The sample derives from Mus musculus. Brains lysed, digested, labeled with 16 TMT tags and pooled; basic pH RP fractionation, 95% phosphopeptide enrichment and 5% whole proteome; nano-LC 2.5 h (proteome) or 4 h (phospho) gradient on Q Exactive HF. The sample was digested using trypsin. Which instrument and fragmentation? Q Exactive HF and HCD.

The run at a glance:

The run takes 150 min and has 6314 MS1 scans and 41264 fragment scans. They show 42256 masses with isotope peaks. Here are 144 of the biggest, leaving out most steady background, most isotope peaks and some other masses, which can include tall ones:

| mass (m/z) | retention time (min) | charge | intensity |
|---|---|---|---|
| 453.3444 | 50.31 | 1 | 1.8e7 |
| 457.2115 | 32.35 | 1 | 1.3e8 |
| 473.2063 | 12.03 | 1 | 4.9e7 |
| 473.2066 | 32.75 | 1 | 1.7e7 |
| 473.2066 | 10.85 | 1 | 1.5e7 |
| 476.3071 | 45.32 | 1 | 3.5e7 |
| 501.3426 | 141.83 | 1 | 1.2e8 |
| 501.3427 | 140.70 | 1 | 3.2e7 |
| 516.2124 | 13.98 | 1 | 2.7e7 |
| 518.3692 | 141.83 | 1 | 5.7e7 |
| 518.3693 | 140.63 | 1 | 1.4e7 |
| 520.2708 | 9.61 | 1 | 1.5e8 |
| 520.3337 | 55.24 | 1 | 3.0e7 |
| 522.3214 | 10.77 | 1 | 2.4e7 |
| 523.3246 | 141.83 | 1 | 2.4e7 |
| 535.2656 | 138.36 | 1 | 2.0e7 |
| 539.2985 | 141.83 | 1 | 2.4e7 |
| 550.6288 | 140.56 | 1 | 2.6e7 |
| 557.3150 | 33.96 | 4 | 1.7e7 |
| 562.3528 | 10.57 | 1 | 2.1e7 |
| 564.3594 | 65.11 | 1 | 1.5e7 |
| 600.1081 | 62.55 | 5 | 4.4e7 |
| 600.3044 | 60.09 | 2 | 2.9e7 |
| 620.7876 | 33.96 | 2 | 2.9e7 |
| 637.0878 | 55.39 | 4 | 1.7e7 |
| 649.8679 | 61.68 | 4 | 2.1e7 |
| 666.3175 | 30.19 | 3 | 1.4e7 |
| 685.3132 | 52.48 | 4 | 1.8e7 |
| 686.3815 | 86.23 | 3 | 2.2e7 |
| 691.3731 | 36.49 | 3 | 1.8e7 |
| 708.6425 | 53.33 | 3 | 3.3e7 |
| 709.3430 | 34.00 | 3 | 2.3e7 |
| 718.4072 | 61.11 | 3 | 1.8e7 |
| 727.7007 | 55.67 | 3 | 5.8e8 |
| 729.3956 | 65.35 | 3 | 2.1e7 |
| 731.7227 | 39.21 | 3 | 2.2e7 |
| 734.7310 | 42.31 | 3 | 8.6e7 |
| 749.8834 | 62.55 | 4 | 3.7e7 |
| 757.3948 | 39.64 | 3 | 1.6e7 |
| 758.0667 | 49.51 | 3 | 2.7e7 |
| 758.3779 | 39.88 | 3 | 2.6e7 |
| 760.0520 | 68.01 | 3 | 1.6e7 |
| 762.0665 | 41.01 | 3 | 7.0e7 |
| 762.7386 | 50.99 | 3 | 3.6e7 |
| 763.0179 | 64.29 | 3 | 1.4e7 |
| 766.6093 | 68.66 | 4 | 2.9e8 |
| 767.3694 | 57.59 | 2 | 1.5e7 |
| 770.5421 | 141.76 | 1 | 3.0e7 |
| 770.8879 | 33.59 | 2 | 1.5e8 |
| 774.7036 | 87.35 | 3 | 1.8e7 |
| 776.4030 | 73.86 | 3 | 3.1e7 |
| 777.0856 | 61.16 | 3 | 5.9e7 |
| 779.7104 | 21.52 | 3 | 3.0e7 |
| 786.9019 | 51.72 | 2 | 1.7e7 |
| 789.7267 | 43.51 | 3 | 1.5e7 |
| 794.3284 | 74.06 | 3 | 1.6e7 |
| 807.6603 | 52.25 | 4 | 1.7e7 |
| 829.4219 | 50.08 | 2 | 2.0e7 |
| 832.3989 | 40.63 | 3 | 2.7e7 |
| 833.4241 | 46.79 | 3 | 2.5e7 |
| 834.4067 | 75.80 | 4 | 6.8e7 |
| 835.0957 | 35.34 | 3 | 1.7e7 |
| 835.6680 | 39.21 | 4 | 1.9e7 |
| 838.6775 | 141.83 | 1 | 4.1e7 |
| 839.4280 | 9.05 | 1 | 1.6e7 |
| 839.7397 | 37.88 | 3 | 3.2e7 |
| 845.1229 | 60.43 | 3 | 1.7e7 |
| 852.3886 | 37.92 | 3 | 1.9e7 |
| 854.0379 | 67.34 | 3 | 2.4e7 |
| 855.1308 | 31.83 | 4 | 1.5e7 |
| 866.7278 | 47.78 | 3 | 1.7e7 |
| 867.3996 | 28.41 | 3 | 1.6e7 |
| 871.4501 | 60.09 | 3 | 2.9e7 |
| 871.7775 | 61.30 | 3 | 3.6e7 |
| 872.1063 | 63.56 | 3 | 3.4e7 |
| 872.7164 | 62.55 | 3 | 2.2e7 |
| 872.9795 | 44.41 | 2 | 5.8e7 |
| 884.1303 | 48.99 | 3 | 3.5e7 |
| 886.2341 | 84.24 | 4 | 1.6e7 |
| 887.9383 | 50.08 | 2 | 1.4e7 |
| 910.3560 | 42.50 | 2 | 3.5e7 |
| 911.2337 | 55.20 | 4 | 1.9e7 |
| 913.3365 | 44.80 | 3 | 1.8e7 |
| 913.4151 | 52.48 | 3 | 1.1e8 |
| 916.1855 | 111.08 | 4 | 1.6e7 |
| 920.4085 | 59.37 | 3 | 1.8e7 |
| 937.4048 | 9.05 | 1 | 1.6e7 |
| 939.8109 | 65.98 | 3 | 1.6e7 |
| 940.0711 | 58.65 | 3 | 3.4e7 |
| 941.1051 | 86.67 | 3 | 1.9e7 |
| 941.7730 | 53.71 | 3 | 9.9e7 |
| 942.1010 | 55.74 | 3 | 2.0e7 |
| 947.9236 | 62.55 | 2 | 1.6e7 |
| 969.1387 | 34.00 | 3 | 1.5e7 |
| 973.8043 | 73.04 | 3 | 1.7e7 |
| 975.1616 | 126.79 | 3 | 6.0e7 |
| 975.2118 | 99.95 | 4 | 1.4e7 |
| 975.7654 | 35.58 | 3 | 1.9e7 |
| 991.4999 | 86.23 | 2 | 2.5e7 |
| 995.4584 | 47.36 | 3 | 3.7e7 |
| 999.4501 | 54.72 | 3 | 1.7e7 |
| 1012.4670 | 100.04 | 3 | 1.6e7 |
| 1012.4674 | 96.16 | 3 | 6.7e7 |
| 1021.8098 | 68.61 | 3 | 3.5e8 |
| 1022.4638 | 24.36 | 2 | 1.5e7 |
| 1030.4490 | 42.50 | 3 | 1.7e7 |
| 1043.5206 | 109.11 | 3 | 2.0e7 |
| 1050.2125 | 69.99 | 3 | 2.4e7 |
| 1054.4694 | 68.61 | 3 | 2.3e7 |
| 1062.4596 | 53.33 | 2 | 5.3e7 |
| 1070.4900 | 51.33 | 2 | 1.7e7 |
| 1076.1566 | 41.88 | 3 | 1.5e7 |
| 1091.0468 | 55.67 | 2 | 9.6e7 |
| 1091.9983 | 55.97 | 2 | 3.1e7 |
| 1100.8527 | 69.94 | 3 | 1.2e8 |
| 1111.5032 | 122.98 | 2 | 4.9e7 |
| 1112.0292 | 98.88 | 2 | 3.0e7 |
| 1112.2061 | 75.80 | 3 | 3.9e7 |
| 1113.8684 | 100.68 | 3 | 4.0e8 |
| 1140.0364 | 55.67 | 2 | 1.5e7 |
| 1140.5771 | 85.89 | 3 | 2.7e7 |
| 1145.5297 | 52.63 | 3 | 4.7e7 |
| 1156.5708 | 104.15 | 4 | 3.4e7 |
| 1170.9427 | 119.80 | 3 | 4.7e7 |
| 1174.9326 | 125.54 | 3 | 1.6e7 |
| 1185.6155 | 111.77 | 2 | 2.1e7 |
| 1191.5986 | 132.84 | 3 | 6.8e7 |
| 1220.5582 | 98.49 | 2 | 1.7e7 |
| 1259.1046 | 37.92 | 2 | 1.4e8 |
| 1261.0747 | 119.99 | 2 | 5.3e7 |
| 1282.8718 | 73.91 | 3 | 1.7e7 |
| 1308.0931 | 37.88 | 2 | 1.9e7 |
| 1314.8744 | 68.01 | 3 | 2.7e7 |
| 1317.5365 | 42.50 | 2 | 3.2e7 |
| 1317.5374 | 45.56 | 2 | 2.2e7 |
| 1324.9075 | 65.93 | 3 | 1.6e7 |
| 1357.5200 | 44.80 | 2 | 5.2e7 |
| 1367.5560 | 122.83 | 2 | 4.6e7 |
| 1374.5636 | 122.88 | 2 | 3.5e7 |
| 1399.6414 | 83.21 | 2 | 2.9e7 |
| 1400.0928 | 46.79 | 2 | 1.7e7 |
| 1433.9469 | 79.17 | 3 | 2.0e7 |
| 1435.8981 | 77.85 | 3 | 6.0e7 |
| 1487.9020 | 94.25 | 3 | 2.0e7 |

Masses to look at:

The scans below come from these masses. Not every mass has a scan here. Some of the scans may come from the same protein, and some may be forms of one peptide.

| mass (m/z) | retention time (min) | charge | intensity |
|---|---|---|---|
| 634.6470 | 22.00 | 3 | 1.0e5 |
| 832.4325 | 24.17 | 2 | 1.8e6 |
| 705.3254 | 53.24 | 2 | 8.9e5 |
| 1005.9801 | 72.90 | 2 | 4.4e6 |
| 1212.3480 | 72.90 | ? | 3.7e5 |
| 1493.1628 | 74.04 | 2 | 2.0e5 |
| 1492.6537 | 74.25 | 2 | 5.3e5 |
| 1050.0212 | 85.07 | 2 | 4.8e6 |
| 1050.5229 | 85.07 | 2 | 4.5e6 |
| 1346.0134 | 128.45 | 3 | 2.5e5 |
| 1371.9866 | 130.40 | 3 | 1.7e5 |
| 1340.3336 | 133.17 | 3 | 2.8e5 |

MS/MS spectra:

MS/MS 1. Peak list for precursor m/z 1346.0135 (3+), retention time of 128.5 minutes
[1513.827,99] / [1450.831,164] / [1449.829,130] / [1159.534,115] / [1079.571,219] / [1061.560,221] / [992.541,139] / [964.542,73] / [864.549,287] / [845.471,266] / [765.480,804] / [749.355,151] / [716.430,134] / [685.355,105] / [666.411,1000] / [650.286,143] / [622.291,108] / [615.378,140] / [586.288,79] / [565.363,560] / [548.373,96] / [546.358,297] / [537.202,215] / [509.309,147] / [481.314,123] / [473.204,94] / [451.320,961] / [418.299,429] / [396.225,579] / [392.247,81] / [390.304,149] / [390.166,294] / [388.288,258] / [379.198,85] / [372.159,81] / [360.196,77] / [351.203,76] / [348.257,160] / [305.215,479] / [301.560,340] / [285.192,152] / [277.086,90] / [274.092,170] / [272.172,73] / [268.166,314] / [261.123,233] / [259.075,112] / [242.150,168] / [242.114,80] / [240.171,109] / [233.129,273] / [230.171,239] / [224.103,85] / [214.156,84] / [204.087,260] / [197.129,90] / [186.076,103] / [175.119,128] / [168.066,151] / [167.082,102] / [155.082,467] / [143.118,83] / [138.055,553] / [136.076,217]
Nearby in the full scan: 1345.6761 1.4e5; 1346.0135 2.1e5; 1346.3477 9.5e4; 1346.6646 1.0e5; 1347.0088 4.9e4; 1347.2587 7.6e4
Identified fragments: y(1) = 451.320, y(2) = 565.363, y(3) = 666.411, y(4) = 765.480, y(5) = 864.549, y(10) = 1513.827, b(1) = 418.299, b(2) = 546.358, y(10)-CH4SO = 1449.829, b(3)-H3PO4 = 615.378, b(4)-H3PO4 = 716.430, b(5)-H3PO4 = 845.471, b(6)-H3PO4 = 992.541, b(7)-H3PO4 = 1079.571, b(7)-H2O = 1159.534, a(1) = 390.304, a(3) = 685.355, internal PG = 155.082, internal LQ-CO = 214.156, internal PSG-H2O = 224.103, internal YP-CO = 233.129, internal PSG = 242.114, internal LQ = 242.150, internal EM[Oxidation]-H2O = 259.075, internal YP = 261.123, internal PGL = 268.166, internal EM[Oxidation] = 277.086, internal M[Oxidation]LV = 360.196, internal PYE-H2O = 372.159, internal PYE = 390.166, internal PGLQ = 396.225, internal PGLQI = 509.309, internal PYEM[Oxidation] = 537.202, internal PYEM[Oxidation]L = 650.286, internal PYEM[Oxidation]LV = 749.355, immonium Y = 136.076, tag ion = 305.215, y(10)-CH4SO isotope = 1450.831
Call: [TMTpro]-LQS[Phospho]TEFSPSGSEAGSPGLQIYPYEM[Oxidation]LVVTNK[TMTpro] isolated at M+2, 0.65 or [TMTpro]-LQST[Phospho]EFSPSGSEAGSPGLQIYPYEM[Oxidation]LVVTNK[TMTpro] isolated at M+2, 0.25
Same sequence; the site is what is uncertain.
Source protein: a variant or close relative of Dematin (Dmtn, Q9WV69)

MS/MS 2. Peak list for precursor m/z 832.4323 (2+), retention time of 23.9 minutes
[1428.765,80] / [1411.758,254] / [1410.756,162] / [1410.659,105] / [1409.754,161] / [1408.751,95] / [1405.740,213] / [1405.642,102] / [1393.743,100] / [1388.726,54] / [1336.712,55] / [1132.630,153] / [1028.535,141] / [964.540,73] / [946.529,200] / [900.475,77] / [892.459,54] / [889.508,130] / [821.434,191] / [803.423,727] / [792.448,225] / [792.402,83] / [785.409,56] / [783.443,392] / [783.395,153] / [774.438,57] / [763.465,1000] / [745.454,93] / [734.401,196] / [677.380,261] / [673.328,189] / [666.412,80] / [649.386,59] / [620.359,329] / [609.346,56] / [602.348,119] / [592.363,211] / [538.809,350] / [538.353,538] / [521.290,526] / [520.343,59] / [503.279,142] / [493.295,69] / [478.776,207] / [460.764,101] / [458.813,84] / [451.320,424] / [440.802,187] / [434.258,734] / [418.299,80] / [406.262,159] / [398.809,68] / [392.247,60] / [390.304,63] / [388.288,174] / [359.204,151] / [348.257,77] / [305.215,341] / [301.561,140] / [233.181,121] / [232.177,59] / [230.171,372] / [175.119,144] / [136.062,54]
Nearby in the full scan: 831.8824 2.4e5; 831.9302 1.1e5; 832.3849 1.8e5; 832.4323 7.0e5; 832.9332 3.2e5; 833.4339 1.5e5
Identified fragments: y(1) = 451.320, y(2) = 538.353, y(3) = 666.412, y(4) = 763.465, b(1) = 434.258, b(2) = 521.290, b(3) = 620.359, b(4) = 677.380, b(5) = 734.401, y(2)-H2O = 520.343, y(3)-NH3 = 649.386, y(4)-H2O = 745.454, y(6)-H3PO4 = 889.508, y(7)-H3PO4 = 946.529, y(9)-H3PO4 = 1132.630, b(2)-H2O = 503.279, b(3)-H2O = 602.348, b(6)-H3PO4 = 803.423, b(7)-H3PO4 = 900.475, b(8)-H3PO4 = 1028.535, a(1) = 406.262, a(2) = 493.295, a(3) = 592.363, parent-H3PO4++ = 783.443, tag ion = 305.215
Call: [TMTpro]-ESVGGS[Phospho]PQSK[TMTpro], 0.99
Source protein: Dematin (Dmtn, Q9WV69)

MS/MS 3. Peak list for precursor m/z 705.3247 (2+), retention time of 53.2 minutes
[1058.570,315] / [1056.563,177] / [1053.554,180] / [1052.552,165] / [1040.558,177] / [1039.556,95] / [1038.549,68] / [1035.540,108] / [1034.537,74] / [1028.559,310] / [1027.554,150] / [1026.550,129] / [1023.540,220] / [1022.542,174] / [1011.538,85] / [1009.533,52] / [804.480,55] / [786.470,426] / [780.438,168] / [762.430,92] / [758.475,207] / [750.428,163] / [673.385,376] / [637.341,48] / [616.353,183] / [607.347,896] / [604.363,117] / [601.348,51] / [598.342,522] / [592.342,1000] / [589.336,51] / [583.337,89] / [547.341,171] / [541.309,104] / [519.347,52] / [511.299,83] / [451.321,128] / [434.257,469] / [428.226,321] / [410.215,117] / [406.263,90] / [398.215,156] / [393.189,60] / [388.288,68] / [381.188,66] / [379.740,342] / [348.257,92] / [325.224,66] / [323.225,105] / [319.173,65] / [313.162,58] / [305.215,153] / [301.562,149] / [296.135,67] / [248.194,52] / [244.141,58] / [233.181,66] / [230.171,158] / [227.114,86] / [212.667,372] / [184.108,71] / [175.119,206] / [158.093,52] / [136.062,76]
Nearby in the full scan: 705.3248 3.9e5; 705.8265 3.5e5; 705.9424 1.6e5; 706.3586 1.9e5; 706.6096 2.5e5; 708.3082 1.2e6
Identified fragments: y(1) = 175.119, b(1) = 434.257, b(2) = 547.341, b(3) = 604.363, y(1)-NH3 = 158.093, y(2)-H3PO4 = 244.141, y(4)-H3PO4 = 428.226, y(5)-H3PO4 = 541.309, b(4)-H3PO4 = 673.385, b(5)-H3PO4 = 786.470, a(1) = 406.263, a(2) = 519.347, tag ion = 305.215
Call: [TMTpro]-ELGS[Phospho]LPSS[Phospho]R, 0.85 or [TMTpro]-ELGS[Phospho]LPS[Phospho]SR, 0.15
Same sequence; the site is what is uncertain.
Source protein: Cullin-9 (Cul9, Q80TT8)

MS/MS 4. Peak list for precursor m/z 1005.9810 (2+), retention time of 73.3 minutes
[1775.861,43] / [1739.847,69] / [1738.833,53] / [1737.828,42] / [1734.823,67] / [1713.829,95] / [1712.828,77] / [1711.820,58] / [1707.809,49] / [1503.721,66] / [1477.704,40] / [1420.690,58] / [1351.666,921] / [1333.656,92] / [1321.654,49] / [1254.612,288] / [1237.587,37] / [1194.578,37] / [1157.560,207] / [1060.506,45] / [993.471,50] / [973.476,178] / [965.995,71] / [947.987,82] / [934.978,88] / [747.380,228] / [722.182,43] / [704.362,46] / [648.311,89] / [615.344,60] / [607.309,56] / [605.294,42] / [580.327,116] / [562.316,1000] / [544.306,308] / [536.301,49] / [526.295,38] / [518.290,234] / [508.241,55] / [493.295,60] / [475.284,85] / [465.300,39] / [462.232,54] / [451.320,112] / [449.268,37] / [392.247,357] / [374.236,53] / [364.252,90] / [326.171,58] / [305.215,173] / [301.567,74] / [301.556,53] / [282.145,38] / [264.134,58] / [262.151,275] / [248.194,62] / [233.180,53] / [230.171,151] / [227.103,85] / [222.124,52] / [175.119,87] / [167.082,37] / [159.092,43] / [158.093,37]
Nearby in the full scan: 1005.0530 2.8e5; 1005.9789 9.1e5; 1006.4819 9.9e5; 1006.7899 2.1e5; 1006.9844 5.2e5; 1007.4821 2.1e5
Identified fragments: y(1) = 175.119, y(2) = 262.151, y(4) = 462.232, y(5) = 648.311, y(6) = 747.380, y(8) = 973.476, y(9) = 1060.506, y(10) = 1157.560, y(11) = 1254.612, y(12) = 1351.666, b(1) = 392.247, b(2) = 493.295, y(1)-NH3 = 158.093, y(11)-NH3 = 1237.587, y(12)-H2O = 1333.656, y(13)-H3PO4 = 1420.690, b(2)-H2O = 475.284, b(3)-H3PO4 = 562.316, a(1) = 364.252, a(2) = 465.300, internal PE = 227.103, internal PPS-H2O = 264.134, internal PPS = 282.145, internal PEV = 326.171, internal PPSPE = 508.241, internal PPPSPE = 605.294, internal PPSPEV = 607.309, immonium W = 159.092, tag ion = 305.215
Call: [TMTpro]-STS[Phospho]PPPSPEVWAESR, 0.99
Source protein: Dematin (Dmtn, Q9WV69)

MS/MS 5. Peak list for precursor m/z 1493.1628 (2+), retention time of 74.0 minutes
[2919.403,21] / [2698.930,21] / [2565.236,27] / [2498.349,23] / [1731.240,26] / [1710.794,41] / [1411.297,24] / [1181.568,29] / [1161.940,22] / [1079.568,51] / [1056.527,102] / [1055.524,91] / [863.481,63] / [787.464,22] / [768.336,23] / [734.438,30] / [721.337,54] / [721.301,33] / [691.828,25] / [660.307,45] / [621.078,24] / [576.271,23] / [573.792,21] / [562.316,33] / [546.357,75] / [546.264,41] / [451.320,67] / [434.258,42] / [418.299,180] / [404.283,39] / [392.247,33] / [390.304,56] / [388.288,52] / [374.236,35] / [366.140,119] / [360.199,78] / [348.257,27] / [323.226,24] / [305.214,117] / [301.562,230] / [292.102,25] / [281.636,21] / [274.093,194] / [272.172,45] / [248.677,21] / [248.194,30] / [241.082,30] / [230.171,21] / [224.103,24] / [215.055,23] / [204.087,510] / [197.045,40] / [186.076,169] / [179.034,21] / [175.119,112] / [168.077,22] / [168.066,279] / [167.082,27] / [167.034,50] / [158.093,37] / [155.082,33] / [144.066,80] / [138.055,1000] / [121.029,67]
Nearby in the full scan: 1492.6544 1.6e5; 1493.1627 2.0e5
Identified fragments: y(1) = 175.119, y(3) = 360.199, y(5) = 546.264, y(6) = 660.307, y(10) = 1055.524, b(1) = 418.299, b(2) = 546.357, b(4) = 734.438, b(5) = 863.481, y(1)-NH3 = 158.093, y(12)-H3PO4 = 1181.568, b(7)-H3PO4 = 1079.568, a(1) = 390.304, tag ion = 305.214, y(10) isotope = 1056.527
Call: [TMTpro]-LQSTEFS[Phospho]PSGSEAGS[Phospho]PGLQNGEGQR isolated at M+1, 0.70 or [TMTpro]-LQSTEFSPSGS[Phospho]EAGS[Phospho]PGLQNGEGQR isolated at M+1, 0.05 or [TMTpro]-LQSTEFSPS[Phospho]GSEAGS[Phospho]PGLQNGEGQR isolated at M+1, 0.05 or anything else, 0.20
Same sequence; the site is what is uncertain.
Source protein: Dematin (Dmtn, Q9WV69), if the peptide is right

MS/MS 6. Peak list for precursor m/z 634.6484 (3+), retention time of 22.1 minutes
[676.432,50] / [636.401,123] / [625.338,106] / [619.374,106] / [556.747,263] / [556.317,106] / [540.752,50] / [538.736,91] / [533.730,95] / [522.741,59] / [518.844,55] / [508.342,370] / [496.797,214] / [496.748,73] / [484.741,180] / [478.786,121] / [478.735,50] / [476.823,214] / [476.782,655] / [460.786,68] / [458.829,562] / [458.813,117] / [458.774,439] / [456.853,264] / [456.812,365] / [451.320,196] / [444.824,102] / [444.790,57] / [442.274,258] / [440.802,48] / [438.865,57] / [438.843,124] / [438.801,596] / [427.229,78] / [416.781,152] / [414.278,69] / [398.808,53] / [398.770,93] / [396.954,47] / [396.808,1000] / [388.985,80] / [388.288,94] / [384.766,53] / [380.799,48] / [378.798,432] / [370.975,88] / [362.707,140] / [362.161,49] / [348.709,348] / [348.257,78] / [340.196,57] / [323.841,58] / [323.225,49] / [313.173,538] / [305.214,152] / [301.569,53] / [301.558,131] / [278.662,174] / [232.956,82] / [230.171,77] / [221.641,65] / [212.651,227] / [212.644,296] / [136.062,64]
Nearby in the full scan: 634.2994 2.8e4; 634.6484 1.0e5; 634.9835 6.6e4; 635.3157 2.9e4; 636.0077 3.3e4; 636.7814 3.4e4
Identified fragments: y(1) = 451.320, y(2) = 508.342, y(3) = 636.401, b(1) = 442.274, b(1)++ = 221.641, b(2) = 556.317, b(2)++ = 278.662, b(3)++ = 362.161, b(6)++ = 533.730, y(3)-NH3 = 619.374, b(3)-H3PO4 = 625.338, b(3)-H3PO4++ = 313.173, b(4)-H3PO4++ = 362.707, b(5)-H3PO4++ = 427.229, b(6)-H3PO4++ = 484.741, a(1) = 414.278, tag ion = 305.214
Call: [TMTpro]-HNS[Phospho]VEDAEQGK[TMTpro], 0.99
Source protein: BTB/POZ domain-containing protein KCTD4 (Kctd4, Q9D7X1)

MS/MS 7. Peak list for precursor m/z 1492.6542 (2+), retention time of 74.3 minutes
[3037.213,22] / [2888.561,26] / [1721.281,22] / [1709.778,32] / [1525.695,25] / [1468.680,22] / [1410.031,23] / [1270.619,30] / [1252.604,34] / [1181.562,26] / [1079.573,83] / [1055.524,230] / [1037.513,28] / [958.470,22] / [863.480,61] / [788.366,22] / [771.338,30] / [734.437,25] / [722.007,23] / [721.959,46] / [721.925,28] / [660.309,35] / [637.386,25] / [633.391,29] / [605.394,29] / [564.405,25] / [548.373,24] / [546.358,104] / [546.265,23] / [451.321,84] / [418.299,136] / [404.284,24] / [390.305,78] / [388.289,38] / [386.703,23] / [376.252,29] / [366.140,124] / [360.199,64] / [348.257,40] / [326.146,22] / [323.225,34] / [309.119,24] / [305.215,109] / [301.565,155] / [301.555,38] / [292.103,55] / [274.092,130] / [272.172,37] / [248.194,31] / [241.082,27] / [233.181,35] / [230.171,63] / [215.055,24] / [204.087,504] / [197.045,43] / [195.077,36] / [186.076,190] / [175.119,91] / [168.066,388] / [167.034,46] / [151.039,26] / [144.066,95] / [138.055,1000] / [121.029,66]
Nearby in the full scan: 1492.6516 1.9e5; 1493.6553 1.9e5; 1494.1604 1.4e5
Identified fragments: y(1) = 175.119, y(3) = 360.199, y(5) = 546.265, y(6) = 660.309, y(7) = 788.366, y(9) = 958.470, y(10) = 1055.524, b(1) = 418.299, b(2) = 546.358, b(3) = 633.391, b(4) = 734.437, b(5) = 863.480, y(7)-NH3 = 771.338, y(10)-H2O = 1037.513, y(12)-H3PO4 = 1181.562, y(13)-H3PO4 = 1252.604, y(15)-H3PO4 = 1468.680, y(16)-H3PO4 = 1525.695, y(18)-H3PO4 = 1709.778, b(7)-H3PO4 = 1079.573, a(1) = 390.305, a(3) = 605.394, tag ion = 305.215
Call: [TMTpro]-LQSTEFS[Phospho]PSGSEAGS[Phospho]PGLQNGEGQR, 0.90 or [TMTpro]-LQSTEFS[Phospho]PSGS[Phospho]EAGSPGLQNGEGQR, 0.05
Same sequence; the site is what is uncertain.
Source protein: Dematin (Dmtn, Q9WV69)

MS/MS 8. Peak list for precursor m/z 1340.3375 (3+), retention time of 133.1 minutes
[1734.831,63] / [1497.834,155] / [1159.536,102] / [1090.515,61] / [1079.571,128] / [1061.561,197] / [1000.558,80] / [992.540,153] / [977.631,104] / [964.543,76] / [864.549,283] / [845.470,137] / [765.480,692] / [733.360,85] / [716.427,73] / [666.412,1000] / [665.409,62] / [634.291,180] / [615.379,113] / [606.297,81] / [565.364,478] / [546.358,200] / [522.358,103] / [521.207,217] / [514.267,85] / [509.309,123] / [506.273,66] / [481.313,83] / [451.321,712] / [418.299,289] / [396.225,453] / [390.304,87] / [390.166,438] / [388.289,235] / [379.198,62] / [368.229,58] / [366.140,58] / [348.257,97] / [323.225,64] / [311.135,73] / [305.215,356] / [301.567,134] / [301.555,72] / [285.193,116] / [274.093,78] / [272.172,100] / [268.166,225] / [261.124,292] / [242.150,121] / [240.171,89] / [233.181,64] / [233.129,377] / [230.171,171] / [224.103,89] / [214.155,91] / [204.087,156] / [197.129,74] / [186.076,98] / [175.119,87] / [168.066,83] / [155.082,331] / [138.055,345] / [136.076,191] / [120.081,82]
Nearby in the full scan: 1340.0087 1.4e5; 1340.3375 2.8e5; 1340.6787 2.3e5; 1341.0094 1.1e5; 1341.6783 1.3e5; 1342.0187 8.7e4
Identified fragments: y(1) = 451.321, y(2) = 565.364, y(3) = 666.412, y(4) = 765.480, y(5) = 864.549, y(6) = 977.631, y(10) = 1497.834, b(1) = 418.299, b(2) = 546.358, b(6) = 1090.515, b(3)-H3PO4 = 615.379, b(4)-H3PO4 = 716.427, b(5)-H3PO4 = 845.470, b(6)-H3PO4 = 992.540, b(7)-H3PO4 = 1079.571, b(7)-H2O = 1159.536, a(1) = 390.304, internal PG = 155.082, internal LQ-CO = 214.155, internal YP-CO = 233.129, internal LQ = 242.150, internal YP = 261.124, internal PGL = 268.166, internal PYE = 390.166, internal PGLQ = 396.225, internal PGLQI = 509.309, internal PYEM = 521.207, internal PYEML = 634.291, internal PYEMLV = 733.360, immonium F = 120.081, immonium Y = 136.076, tag ion = 305.215
Call: [TMTpro]-LQS[Phospho]TEFSPSGSEAGSPGLQIYPYEMLVVTNK[TMTpro] isolated at M+1, 0.35 or [TMTpro]-LQS[Phospho]TEFSPSGSEAGSPGLQ[Deamidated]IYPYEMLVVTNK[TMTpro], 0.30 or [TMTpro]-LQST[Phospho]EFSPSGSEAGSPGLQIYPYEMLVVTNK[TMTpro] isolated at M+1, 0.20
Source protein: a variant or close relative of Dematin (Dmtn, Q9WV69)

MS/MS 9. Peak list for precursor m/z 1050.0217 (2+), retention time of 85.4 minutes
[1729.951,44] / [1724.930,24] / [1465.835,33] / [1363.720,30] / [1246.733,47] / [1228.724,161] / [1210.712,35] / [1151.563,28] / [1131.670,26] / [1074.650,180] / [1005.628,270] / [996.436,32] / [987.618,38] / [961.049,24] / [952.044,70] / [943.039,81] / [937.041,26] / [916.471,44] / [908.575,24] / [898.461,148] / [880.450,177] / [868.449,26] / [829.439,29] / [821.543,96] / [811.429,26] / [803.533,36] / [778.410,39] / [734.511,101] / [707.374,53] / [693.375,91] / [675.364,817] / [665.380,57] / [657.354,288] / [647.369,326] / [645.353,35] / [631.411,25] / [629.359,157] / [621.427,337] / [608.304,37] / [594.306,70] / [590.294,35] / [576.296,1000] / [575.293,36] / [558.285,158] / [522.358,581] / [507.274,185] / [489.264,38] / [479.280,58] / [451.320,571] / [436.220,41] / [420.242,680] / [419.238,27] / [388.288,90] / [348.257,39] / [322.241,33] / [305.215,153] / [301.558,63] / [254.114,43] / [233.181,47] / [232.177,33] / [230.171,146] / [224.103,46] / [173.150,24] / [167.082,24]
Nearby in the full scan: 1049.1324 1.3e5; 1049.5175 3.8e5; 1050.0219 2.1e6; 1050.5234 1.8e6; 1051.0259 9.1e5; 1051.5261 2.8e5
Identified fragments: y(1) = 451.320, y(2) = 522.358, y(3) = 621.427, y(4) = 734.511, y(5) = 821.543, y(6) = 908.575, y(7) = 1005.628, b(1) = 420.242, b(2) = 507.274, y(5)-H2O = 803.533, y(7)-H2O = 987.618, y(8)-H3PO4 = 1074.650, y(9)-H3PO4 = 1131.670, y(10)-H3PO4 = 1228.724, b(2)-H2O = 489.264, b(3)-H3PO4 = 576.296, b(4)-H3PO4 = 675.364, b(6)-H3PO4 = 829.439, b(7)-H3PO4 = 996.436, a(2) = 479.280, tag ion = 305.215
Call: [TMTpro]-DSS[Phospho]VPGS[Phospho]PSSIVAK[TMTpro], 0.98
Source protein: Dematin (Dmtn, Q9WV69)

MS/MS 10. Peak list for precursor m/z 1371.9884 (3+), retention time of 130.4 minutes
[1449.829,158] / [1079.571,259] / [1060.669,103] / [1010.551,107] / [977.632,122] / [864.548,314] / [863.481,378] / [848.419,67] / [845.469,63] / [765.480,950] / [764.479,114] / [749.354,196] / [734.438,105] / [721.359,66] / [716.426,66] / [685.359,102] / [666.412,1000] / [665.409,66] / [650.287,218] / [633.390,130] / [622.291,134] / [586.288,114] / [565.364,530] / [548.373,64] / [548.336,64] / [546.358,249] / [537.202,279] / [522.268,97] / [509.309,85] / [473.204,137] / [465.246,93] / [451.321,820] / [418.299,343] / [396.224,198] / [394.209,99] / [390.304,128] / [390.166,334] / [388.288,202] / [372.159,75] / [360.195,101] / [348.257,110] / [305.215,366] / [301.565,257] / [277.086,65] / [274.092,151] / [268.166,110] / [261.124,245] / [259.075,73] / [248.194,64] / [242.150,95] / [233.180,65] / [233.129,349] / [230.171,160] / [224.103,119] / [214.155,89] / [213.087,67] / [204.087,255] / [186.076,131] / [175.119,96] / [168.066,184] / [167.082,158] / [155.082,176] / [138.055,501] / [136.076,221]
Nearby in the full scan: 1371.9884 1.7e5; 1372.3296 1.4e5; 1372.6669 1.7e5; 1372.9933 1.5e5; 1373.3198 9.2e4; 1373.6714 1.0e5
Identified fragments: y(1) = 451.321, y(2) = 565.364, y(3) = 666.412, y(4) = 765.480, y(5) = 864.548, y(6) = 977.632, b(1) = 418.299, b(2) = 546.358, b(3) = 633.390, b(4) = 734.438, b(5) = 863.481, b(6) = 1010.551, y(2)-NH3 = 548.336, y(7)-CH4SO = 1060.669, y(10)-CH4SO = 1449.829, b(4)-H2O = 716.426, b(5)-H2O = 845.469, b(7)-H3PO4 = 1079.571, a(1) = 390.304, internal PG = 155.082, internal LQ-CO = 214.155, internal YP-CO = 233.129, internal LQ = 242.150, internal EM[Oxidation]-H2O = 259.075, internal YP = 261.124, internal PGL = 268.166, internal EM[Oxidation] = 277.086, internal M[Oxidation]LV = 360.195, internal PYE-H2O = 372.159, internal PYE = 390.166, internal PGLQ = 396.224, internal PGLQI = 509.309, internal PYEM[Oxidation] = 537.202, internal PYEM[Oxidation]L = 650.287, internal PYEM[Oxidation]LV = 749.354, immonium Y = 136.076, tag ion = 305.215
Call: [TMTpro]-LQSTEFS[Phospho]PSGSEAGS[Phospho]PGLQIYPYEM[Oxidation]LVVTNK[TMTpro], 0.50 or [TMTpro]-LQSTEFS[Phospho]PSGS[Phospho]EAGSPGLQIYPYEM[Oxidation]LVVTNK[TMTpro], 0.10 or [TMTpro]-LQSTEFS[Phospho]PS[Phospho]GSEAGSPGLQIYPYEM[Oxidation]LVVTNK[TMTpro], 0.10 or [TMTpro]-LQSTEFS[Phospho]PSGSEAGSPGLQIYPY[Phospho]EM[Oxidation]LVVTNK[TMTpro], 0.05 or anything else, 0.25
Same sequence; the site is what is uncertain.
Source protein: a variant or close relative of Dematin (Dmtn, Q9WV69), if the peptide is right

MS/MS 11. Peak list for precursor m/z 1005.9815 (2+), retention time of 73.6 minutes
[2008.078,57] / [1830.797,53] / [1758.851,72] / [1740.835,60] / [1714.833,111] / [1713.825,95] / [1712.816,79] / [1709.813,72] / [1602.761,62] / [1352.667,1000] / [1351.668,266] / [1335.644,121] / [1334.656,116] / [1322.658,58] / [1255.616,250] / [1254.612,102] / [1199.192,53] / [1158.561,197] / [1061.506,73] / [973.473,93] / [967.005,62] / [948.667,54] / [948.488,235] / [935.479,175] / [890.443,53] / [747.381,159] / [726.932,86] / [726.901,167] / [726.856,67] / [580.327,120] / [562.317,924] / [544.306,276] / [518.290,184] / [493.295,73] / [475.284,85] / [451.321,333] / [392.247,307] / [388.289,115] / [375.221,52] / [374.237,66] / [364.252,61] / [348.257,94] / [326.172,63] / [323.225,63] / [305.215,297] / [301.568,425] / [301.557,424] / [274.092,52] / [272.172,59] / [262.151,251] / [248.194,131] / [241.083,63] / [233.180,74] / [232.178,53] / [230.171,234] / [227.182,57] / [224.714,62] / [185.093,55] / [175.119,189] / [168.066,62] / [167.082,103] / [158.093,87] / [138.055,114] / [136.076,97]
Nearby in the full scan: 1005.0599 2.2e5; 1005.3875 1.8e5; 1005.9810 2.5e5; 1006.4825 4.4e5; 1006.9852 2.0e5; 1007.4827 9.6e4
The same precursor as scan 4 and at about the same time. Shared peaks include scan 4's b(1), b(2), y(1), y(2), y(6), y(8), y(11) and y(12).
Identified fragments: y(1) = 175.119, y(2) = 262.151, y(6) = 747.381, y(8) = 973.473, y(11) = 1254.612, y(12) = 1351.668, b(1) = 392.247, b(2) = 493.295, y(1)-NH3 = 158.093, b(2)-H2O = 475.284, b(3)-H3PO4 = 562.317, b(12)-H2O = 1602.761, a(1) = 364.252, internal PEV = 326.172, tag ion = 305.215
Call: [TMTpro]-STS[Phospho]PPPSPEVWAESR, 0.98
Source protein: Dematin (Dmtn, Q9WV69)

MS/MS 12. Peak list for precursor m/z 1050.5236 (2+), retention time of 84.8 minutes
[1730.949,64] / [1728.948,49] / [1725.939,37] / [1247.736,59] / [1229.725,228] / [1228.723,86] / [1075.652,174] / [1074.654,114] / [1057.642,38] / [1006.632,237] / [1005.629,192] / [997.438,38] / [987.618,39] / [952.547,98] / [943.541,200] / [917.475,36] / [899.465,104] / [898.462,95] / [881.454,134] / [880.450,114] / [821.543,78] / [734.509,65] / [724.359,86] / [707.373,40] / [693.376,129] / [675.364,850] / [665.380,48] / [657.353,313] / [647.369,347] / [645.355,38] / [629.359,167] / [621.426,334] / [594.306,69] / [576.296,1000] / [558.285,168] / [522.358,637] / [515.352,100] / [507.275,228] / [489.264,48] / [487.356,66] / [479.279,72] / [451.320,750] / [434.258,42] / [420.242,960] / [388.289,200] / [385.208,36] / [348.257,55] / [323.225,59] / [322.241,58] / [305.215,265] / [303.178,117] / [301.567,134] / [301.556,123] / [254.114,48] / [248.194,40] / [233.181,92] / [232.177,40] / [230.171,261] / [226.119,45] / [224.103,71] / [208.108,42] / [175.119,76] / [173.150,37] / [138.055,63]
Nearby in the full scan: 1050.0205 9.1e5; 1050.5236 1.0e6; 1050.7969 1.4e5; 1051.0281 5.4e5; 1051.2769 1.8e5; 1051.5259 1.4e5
Identified fragments: y(1) = 451.320, y(2) = 522.358, y(3) = 621.426, y(4) = 734.509, y(5) = 821.543, y(7) = 1005.629, b(1) = 420.242, b(2) = 507.275, y(7)-H2O = 987.618, y(8)-H3PO4 = 1074.654, y(10)-H3PO4 = 1228.723, b(2)-H2O = 489.264, b(3)-H3PO4 = 576.296, b(4)-H3PO4 = 675.364, a(2) = 479.279, internal PSSI = 385.208, tag ion = 305.215, y(7) isotope = 1006.632, y(8)-H3PO4 isotope = 1075.652, y(10)-H3PO4 isotope = 1229.725
Call: [TMTpro]-DSS[Phospho]VPGS[Phospho]PSSIVAK[TMTpro] isolated at M+1, 0.98
Source protein: Dematin (Dmtn, Q9WV69)

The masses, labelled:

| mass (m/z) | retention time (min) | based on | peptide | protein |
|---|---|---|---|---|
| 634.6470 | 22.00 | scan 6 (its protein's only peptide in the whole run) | [TMTpro]-HNS[Phospho]VEDAEQGK[TMTpro] | Kctd4 (rests on one peptide) |
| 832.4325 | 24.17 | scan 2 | [TMTpro]-ESVGGS[Phospho]PQSK[TMTpro] | Dmtn |
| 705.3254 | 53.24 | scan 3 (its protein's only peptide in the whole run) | [TMTpro]-ELGS[Phospho]LPSS[Phospho]R (site uncertain) | Cul9 (rests on one peptide) |
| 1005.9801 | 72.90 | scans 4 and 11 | [TMTpro]-STS[Phospho]PPPSPEVWAESR | Dmtn |
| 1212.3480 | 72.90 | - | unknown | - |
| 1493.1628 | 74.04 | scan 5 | [TMTpro]-LQSTEFS[Phospho]PSGSEAGS[Phospho]PGLQNGEGQR isolated at M+1 (uncertain) | Dmtn, if the peptide is right |
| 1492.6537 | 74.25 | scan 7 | [TMTpro]-LQSTEFS[Phospho]PSGSEAGS[Phospho]PGLQNGEGQR (site uncertain) | Dmtn |
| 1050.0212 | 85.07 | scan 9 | [TMTpro]-DSS[Phospho]VPGS[Phospho]PSSIVAK[TMTpro] | Dmtn |
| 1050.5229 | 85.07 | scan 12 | [TMTpro]-DSS[Phospho]VPGS[Phospho]PSSIVAK[TMTpro] isolated at M+1 | Dmtn |
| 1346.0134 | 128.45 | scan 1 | [TMTpro]-LQS[Phospho]TEFSPSGSEAGSPGLQIYPYEM[Oxidation]LVVTNK[TMTpro] isolated at M+2 (site uncertain) | a variant or close relative of Dmtn |
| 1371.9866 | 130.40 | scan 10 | [TMTpro]-LQSTEFS[Phospho]PSGSEAGS[Phospho]PGLQIYPYEM[Oxidation]LVVTNK[TMTpro] (only a guess) | a variant or close relative of Dmtn, if the peptide is right |
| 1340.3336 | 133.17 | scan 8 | [TMTpro]-LQS[Phospho]TEFSPSGSEAGSPGLQIYPYEMLVVTNK[TMTpro] isolated at M+1 (modification uncertain) | a variant or close relative of Dmtn |

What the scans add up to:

- Scans 1, 2, 4, 7, 8, 9, 11 and 12: 5 peptides of Dematin (Dmtn, Q9WV69) or of its close relatives. Scans 5 and 10 may belong here too.